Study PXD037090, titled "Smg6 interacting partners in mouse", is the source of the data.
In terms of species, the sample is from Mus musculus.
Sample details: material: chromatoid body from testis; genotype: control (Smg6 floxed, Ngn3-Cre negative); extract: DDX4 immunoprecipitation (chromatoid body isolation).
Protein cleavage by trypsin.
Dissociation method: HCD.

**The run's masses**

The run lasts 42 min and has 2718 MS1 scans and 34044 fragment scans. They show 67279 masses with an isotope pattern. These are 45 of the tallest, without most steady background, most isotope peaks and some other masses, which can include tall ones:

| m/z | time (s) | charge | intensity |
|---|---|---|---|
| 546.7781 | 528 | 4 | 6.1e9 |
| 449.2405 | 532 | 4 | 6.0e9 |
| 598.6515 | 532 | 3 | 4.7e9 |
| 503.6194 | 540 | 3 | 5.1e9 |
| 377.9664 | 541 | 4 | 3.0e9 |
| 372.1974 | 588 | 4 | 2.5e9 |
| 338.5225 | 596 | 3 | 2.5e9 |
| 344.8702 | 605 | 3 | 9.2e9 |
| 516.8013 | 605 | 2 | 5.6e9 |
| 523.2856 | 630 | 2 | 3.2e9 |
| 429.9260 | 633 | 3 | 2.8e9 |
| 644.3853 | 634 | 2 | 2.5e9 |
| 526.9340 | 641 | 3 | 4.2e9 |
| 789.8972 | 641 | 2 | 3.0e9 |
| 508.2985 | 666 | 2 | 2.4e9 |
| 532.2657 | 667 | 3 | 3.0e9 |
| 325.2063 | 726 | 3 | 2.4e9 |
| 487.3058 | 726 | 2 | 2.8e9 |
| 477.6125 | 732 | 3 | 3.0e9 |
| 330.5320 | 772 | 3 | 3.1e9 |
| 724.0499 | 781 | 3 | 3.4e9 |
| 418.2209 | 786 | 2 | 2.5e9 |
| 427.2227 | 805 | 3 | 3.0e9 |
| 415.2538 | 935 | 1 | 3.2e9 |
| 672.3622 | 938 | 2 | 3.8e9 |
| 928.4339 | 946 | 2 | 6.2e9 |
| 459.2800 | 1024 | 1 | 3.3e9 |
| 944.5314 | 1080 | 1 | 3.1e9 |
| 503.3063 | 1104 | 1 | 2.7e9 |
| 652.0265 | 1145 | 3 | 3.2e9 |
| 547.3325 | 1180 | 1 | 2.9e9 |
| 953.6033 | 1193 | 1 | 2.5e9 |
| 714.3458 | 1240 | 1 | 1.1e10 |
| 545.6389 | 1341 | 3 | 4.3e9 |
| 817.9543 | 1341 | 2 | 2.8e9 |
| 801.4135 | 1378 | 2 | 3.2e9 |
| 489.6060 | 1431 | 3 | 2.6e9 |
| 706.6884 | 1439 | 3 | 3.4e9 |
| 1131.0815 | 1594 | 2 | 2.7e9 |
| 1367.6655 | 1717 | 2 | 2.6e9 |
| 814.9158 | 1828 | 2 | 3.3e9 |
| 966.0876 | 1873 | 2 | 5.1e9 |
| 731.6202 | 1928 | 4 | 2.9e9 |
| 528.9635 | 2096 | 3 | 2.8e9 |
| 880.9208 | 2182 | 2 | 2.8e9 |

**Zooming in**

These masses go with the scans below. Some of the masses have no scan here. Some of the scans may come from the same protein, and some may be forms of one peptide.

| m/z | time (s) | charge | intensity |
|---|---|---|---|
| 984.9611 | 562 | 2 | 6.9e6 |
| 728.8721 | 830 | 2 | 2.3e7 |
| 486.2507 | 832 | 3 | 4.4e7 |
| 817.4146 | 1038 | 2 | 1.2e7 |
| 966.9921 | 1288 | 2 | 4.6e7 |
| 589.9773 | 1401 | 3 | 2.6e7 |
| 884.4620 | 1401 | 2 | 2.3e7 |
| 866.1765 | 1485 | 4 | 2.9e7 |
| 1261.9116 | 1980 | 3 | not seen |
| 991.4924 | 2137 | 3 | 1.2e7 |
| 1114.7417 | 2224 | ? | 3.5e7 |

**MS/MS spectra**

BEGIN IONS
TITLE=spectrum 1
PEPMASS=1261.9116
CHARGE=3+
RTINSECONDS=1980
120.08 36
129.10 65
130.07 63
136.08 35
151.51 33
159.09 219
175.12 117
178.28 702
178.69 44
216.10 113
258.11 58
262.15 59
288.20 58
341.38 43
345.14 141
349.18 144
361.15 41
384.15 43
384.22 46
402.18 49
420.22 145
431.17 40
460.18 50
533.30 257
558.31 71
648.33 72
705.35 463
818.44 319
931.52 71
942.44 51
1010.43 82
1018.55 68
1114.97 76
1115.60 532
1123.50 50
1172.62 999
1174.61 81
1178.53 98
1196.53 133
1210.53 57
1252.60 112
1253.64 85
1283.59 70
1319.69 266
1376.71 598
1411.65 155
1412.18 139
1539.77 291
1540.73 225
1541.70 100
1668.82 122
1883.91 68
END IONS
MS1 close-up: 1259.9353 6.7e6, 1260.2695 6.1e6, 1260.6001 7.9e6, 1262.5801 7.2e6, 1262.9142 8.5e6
What it could be:
1. GSWEQDLGHSVSQESSWSQEYGFGPSLLGDLASSR (secure)
Source protein: SURP and G-patch domain-containing protein 2 (Sugp2, Q8CH09)
What each peak is: {"y12": 1172.62, "y14": 1376.71, "y11": 1115.60, "y7": 705.35, "y8": 818.44, "y15": 1539.77, "y13": 1319.69, "y5": 533.30, "W immonium": 159.09, "y4": 420.22, "y3": 349.18, "internal SQE": 345.14, "b11": 1196.53, "y16": 1668.82, "y1": 175.12, "internal SQ": 216.10, "b11-H2O": 1178.53, "b9": 1010.43, "y6": 648.33, "y9": 931.52, "y11(2+)": 558.31, "y10": 1018.55, "y18": 1883.91, "y2": 262.15, "internal EQ": 258.11, "b4": 460.18, "internal WSQ": 402.18, "internal SSW": 361.15, "F immonium": 120.08, "Y immonium": 136.08}

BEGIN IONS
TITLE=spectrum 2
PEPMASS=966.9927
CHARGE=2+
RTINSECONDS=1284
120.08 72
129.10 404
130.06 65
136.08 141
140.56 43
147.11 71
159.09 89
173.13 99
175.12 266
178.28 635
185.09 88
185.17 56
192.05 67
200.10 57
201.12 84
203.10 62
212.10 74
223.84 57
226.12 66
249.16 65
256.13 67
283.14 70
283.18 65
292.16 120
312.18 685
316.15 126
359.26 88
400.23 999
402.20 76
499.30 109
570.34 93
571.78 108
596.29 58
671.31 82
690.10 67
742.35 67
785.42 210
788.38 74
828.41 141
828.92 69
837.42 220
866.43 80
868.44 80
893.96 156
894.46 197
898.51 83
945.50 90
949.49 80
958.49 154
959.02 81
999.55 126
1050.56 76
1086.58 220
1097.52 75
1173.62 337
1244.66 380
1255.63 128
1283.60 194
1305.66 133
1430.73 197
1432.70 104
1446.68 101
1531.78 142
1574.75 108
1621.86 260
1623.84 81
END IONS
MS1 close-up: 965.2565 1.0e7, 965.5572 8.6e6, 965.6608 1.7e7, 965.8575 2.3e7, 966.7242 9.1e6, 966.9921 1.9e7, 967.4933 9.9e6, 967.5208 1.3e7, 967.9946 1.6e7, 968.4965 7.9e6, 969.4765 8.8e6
What it could be:
1. TTAQTWASSTLSQAVPQR (secure)
Source protein: SURP and G-patch domain-containing protein 2 (Sugp2, Q8CH09)
What each peak is: {"y3": 400.23, "y12": 1244.66, "y11": 1173.62, "y1": 175.12, "y10": 1086.58, "y7": 785.42, "y13": 1430.73, "parent-NH3(2+)": 958.49, "y14": 1531.78, "y9": 999.55, "y4": 499.30, "y5": 570.34, "W immonium": 159.09, "b2-H2O": 185.09, "y8": 898.51, "b6-H2O": 671.31, "b4": 402.20, "b3-H2O": 256.13, "b7-H2O": 742.35, "b2": 203.10}

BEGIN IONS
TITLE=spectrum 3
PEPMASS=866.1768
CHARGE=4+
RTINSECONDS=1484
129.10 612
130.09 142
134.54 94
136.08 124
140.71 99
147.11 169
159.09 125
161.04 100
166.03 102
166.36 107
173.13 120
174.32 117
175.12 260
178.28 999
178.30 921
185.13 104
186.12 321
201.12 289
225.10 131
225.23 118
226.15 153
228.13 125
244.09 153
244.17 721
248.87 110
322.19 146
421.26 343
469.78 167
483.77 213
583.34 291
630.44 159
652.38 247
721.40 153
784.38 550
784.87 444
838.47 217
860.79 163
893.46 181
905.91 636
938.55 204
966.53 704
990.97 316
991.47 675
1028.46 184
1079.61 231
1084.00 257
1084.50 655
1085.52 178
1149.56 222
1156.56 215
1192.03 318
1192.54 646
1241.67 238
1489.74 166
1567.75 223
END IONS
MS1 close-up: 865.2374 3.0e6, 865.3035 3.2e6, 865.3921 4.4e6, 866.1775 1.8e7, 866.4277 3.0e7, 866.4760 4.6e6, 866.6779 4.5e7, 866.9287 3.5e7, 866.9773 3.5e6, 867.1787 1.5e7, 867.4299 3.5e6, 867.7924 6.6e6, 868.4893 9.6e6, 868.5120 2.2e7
What it could be:
1. GIREPVSVGALSEGEGLGADGPEQKEDTFDVFR (probable)
Source protein: SURP and G-patch domain-containing protein 2 (Sugp2, Q8CH09)
What each peak is: {"b10": 966.53, "y18(2+) 13C": 991.47, "y20(2+) 13C": 1084.50, "y22(2+) 13C": 1192.54, "y16(2+)": 905.91, "y3": 421.26, "y22(2+)": 1192.03, "y18(2+)": 990.97, "y1": 175.12, "y20(2+)": 1084.00, "b6": 652.38, "b11": 1079.61, "y13": 1567.75, "b8": 838.47, "y9": 1156.56, "b10(2+)": 483.77, "y8": 1028.46, "internal GEG": 244.09, "b7-H2O": 721.40, "y2": 322.19, "internal VGA": 228.13}

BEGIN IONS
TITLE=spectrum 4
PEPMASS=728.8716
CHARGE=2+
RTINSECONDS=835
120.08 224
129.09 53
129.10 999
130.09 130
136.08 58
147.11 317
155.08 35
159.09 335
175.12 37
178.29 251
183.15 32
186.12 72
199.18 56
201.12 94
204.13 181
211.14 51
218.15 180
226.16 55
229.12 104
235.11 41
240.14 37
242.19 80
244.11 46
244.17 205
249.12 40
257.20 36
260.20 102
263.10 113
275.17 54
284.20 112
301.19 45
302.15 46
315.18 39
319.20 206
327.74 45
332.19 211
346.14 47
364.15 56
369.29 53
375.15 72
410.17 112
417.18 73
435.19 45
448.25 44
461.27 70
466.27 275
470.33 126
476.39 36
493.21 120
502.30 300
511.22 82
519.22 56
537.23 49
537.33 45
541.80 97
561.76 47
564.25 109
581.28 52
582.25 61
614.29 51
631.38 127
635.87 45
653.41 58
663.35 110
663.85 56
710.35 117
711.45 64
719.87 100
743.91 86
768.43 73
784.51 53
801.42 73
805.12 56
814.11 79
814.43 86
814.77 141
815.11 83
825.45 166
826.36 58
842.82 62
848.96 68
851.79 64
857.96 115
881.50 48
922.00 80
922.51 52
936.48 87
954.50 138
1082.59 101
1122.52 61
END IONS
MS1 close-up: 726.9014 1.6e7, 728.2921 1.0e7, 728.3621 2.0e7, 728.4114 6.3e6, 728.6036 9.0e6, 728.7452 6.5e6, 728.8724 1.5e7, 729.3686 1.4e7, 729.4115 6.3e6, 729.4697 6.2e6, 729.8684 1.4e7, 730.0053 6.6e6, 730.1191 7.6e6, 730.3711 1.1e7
What it could be:
1. MGWKEGHGLGSLGK (secure)
Source protein: SURP and G-patch domain-containing protein 2 (Sugp2, Q8CH09)
What each peak is: {"y1-H2O": 129.10, "W immonium": 159.09, "y1": 147.11, "y2": 204.13, "y9": 825.45, "y10": 954.50, "y1-NH3": 130.09, "y7": 631.38, "y13(2+)": 663.35, "y11": 1082.59, "parent-H2O(2+)": 719.87, "y11(2+)": 541.80, "y10-H2O": 936.48, "y8": 768.43, "y2-H2O": 186.12, "b3": 375.15, "y5": 461.27, "b11-H2O": 1122.52, "b7": 826.36, "b11-H2O(2+)": 561.76}

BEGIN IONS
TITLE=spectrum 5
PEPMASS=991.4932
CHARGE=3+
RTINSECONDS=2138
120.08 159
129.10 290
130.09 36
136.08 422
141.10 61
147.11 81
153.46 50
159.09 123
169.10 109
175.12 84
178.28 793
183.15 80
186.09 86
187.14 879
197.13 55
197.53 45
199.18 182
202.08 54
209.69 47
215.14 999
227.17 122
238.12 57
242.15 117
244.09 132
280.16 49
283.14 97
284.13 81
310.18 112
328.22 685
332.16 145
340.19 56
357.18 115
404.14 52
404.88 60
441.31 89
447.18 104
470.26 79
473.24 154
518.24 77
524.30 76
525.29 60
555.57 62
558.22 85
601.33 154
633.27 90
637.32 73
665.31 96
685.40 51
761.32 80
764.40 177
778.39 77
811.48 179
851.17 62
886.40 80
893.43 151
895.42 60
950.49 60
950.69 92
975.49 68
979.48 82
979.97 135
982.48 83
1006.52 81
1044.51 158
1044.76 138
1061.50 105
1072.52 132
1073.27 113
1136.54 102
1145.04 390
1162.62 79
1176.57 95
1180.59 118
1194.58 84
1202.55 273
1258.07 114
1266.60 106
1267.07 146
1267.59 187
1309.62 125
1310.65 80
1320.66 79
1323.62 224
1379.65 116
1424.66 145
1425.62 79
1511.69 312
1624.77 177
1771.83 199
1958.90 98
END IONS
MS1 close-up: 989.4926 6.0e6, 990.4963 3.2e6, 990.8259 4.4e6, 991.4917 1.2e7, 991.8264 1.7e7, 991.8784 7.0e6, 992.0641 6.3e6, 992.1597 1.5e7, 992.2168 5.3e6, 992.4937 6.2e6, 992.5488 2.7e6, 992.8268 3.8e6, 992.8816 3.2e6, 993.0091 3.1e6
What it could be:
1. TLLLQDPAYWFLSDESSLEYKYYK (secure)
Source protein: SURP and G-patch domain-containing protein 2 (Sugp2, Q8CH09)
What each peak is: {"b2": 215.14, "a2": 187.14, "b3": 328.22, "Y immonium": 136.08, "y18(2+)": 1145.04, "y12": 1511.69, "y1-H2O": 129.10, "y19(2+)": 1202.55, "b22-NH3(2+)": 1323.62, "y14": 1771.83, "internal LL-CO": 199.18, "y5": 764.40, "y13": 1624.77, "F immonium": 120.08, "y3": 473.24, "y4": 601.33, "internal PAY": 332.16, "y11": 1424.66, "internal QD": 244.09, "y10": 1309.62, "W immonium": 159.09, "internal LL": 227.17, "y9": 1180.59, "internal LQ": 242.15, "internal LQD": 357.18, "y20-NH3(2+)": 1258.07, "y2": 310.18, "internal PA": 169.10, "internal DPAY": 447.18, "y18-NH3(2+)": 1136.54, "b4": 441.31, "y7": 1006.52, "internal DPA": 284.13, "y1": 147.11, "internal LLQD": 470.26, "internal PAYWFL": 778.39, "internal PAYW": 518.24, "internal PA-CO": 141.10, "b2-H2O": 197.13, "y1-NH3": 130.09}

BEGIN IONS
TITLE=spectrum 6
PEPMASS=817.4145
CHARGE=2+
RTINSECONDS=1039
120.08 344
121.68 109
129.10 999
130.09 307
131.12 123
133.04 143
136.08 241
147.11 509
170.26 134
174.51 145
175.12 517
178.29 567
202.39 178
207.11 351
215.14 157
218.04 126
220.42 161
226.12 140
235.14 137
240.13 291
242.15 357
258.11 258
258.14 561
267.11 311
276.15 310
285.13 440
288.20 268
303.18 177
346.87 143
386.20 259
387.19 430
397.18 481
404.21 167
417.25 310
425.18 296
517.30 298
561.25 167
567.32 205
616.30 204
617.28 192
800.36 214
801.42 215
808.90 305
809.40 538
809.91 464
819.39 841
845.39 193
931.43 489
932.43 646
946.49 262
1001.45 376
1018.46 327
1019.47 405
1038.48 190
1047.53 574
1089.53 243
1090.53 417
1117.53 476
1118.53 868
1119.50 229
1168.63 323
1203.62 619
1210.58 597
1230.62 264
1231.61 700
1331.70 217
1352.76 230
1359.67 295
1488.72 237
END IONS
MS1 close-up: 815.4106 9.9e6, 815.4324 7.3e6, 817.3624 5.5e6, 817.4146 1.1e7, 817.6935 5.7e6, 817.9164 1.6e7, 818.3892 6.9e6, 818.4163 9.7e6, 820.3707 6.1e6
What it could be:
1. RMAQESLDSVLQEK (secure)
Source protein: SURP and G-patch domain-containing protein 2 (Sugp2, Q8CH09)
What each peak is: {"y1-H2O": 129.10, "y2-H2O": 258.14, "parent-NH3(2+) 13C": 809.40, "y1": 147.11, "b8": 931.43, "b10": 1117.53, "y3-NH3": 387.19, "b9 13C": 1019.47, "b9-NH3": 1001.45, "b9": 1018.46, "y2": 276.15, "y1-NH3": 130.09, "parent-NH3(2+)": 808.90, "y4": 517.30, "b11": 1230.62, "y3-H2O": 386.20, "b5": 616.30, "y3": 404.21}

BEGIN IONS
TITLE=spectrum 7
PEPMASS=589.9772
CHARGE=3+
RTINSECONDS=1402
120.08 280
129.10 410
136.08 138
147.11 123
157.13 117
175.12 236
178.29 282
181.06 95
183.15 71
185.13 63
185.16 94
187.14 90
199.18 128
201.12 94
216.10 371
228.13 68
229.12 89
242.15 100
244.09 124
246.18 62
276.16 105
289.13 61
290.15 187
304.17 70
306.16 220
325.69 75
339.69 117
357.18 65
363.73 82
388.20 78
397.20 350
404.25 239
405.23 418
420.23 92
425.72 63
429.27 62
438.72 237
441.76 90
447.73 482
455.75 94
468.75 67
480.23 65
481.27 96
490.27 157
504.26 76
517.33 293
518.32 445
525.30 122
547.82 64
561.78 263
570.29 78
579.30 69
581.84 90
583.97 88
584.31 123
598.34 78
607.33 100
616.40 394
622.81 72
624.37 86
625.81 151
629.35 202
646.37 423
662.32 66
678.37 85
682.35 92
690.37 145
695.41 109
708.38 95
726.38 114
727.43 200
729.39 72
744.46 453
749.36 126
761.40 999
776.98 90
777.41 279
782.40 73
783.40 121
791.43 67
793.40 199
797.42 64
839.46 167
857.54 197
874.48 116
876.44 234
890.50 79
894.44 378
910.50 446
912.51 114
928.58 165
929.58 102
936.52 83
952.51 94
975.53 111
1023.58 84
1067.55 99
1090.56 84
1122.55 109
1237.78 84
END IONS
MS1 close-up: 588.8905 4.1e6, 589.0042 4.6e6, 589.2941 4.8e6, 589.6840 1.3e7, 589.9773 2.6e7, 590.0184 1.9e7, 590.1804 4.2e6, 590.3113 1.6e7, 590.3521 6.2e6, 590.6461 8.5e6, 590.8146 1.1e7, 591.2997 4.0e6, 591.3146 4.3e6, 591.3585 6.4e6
What it could be:
1. ADHRVVDTIDQLVMR (secure)
Source protein: SURP and G-patch domain-containing protein 2 (Sugp2, Q8CH09)
What each peak is: {"y6": 761.40, "b8(2+)": 447.73, "y4": 518.32, "y5": 646.37, "y3": 405.23, "b8": 894.44, "b7(2+)": 397.20, "b10(2+)": 561.78, "b8-H2O(2+)": 438.72, "y1": 175.12, "b8-H2O": 876.44, "y2": 306.16, "y5-NH3": 629.35, "b7": 793.40, "b5(2+)": 290.15, "b11(2+)": 625.81, "internal DQ": 244.09, "parent-NH3(3+)": 584.31, "b6(2+)": 339.69, "y7": 874.48, "y8": 975.53, "b10": 1122.55, "internal QL": 242.15, "internal ID-CO": 201.12, "b12(2+)": 682.35, "internal ID": 229.12, "parent-H2O(3+)": 583.97, "b6": 678.37, "y9": 1090.56, "b9(2+)": 504.26, "b5": 579.30, "y13(2+)": 791.43, "b4": 480.23, "internal IDQ": 357.18, "y2-NH3": 289.13}
Apparently also in the isolation window: SQADKPVLAIQVLGTVK (3+), giving y1 147.11, b2 216.10, y2 246.18, y4 404.25, y5 517.33, y6 616.40, b7 726.38, y7 744.46, b8 839.46, y8 857.54, b9 910.50, y9 928.58, b10 1023.58, y12 1237.78

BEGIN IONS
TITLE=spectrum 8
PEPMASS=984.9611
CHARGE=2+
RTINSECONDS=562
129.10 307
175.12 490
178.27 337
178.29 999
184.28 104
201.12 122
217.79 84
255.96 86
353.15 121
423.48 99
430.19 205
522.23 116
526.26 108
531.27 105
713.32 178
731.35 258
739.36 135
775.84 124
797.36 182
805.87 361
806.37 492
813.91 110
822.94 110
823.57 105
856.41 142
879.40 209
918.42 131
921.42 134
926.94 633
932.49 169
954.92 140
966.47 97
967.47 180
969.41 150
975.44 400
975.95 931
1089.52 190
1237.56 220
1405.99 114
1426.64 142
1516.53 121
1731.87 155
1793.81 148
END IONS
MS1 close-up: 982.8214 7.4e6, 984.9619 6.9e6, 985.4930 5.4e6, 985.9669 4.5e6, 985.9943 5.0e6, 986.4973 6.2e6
What it could be:
1. DLEPAHTDSRDQSFGHR isolated at M+1 (uncertain)
Source protein: SURP and G-patch domain-containing protein 2 (Sugp2, Q8CH09), if the peptide is right
What each peak is: {"parent-NH3(2+)": 975.95, "y16(2+)": 926.94, "y14(2+) 13C": 806.37, "y1": 175.12, "parent-H2O(2+)": 975.44, "y14(2+)": 805.87, "y6": 731.35, "b11": 1237.56, "b8": 879.40, "y9": 1089.52, "y14-NH3(2+)": 797.36, "y12-NH3(2+)": 713.32, "b16": 1793.81, "y16-NH3(2+)": 918.42, "a2": 201.12, "internal PAHTD": 522.23, "b5": 526.26}

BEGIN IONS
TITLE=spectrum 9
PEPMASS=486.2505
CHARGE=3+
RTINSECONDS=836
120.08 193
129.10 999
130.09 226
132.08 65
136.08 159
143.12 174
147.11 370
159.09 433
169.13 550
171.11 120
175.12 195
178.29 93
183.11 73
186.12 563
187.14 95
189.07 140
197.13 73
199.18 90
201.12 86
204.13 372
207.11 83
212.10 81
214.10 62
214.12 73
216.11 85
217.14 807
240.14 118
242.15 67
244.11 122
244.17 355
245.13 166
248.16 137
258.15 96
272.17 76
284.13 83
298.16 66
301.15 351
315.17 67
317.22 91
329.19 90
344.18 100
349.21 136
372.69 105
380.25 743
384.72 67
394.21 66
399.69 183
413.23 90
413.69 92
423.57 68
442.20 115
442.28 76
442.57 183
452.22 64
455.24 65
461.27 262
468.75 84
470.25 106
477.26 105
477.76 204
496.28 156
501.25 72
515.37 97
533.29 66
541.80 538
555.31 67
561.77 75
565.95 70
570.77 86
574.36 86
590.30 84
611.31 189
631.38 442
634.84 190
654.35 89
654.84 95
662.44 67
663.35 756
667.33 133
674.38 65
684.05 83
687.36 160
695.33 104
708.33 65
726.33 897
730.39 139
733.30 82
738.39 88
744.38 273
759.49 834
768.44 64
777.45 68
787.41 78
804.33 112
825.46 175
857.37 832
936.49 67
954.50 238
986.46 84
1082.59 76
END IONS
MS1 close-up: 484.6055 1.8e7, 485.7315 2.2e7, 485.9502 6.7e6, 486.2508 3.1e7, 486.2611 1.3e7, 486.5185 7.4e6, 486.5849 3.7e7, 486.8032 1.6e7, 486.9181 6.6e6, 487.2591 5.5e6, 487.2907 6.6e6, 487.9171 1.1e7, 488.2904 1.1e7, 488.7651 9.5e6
The same neutral mass as scan 4, in a different charge state and at about the same time. Recurring here: that scan's y5, y7, y8, y9, y10, y11, y11(2+) and y13(2+).
What it could be:
1. MGWKEGHGLGSLGK (secure)
Source protein: SURP and G-patch domain-containing protein 2 (Sugp2, Q8CH09)
What each peak is: {"y1-H2O": 129.10, "y13(2+)": 663.35, "y2-H2O": 186.12, "y11(2+)": 541.80, "y7": 631.38, "W immonium": 159.09, "y2": 204.13, "y1": 147.11, "y5": 461.27, "y10": 954.50, "y1-NH3": 130.09, "y10(2+)": 477.76, "y12(2+)": 634.84, "y13(3+)": 442.57, "y9": 825.46, "b2": 189.07, "internal LGS-H2O": 240.14, "b8(2+)": 442.20, "internal LGS": 258.15, "y13-NH3(2+)": 654.84, "b7(2+)": 413.69, "y3": 317.22, "y9(2+)": 413.23, "y13-H2O(2+)": 654.35, "y6": 574.36, "b11(2+)": 570.77, "y10-H2O(2+)": 468.75, "y11": 1082.59, "y12(3+)": 423.57, "y8(2+)": 384.72, "y10-H2O": 936.49, "y11-NH3(2+)": 533.29, "y8": 768.44}

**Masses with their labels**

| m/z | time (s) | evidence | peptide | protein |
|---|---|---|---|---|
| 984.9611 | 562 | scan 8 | DLEPAHTDSRDQSFGHR isolated at M+1 (only a guess) | Sugp2, if the peptide is right |
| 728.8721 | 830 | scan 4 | MGWKEGHGLGSLGK | Sugp2 |
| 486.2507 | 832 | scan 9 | MGWKEGHGLGSLGK | Sugp2 |
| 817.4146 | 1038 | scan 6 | RMAQESLDSVLQEK | Sugp2 |
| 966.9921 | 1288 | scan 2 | TTAQTWASSTLSQAVPQR | Sugp2 |
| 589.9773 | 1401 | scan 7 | ADHRVVDTIDQLVMR | Sugp2 |
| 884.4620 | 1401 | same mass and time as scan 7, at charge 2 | ADHRVVDTIDQLVMR | Sugp2 |
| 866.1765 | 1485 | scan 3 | GIREPVSVGALSEGEGLGADGPEQKEDTFDVFR | Sugp2 |
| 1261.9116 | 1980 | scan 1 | GSWEQDLGHSVSQESSWSQEYGFGPSLLGDLASSR | Sugp2 |
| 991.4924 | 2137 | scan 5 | TLLLQDPAYWFLSDESSLEYKYYK | Sugp2 |
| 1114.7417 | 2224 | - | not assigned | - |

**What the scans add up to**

- Scans 1, 2, 3, 4, 5, 6, 7 and 9: 7 peptides of SURP and G-patch domain-containing protein 2 (Sugp2, Q8CH09). These scans cover residues 5-18, 139-173, 547-579, 591-614 and 1007-1053 of its 1067 residues. Scan 8 may belong here too.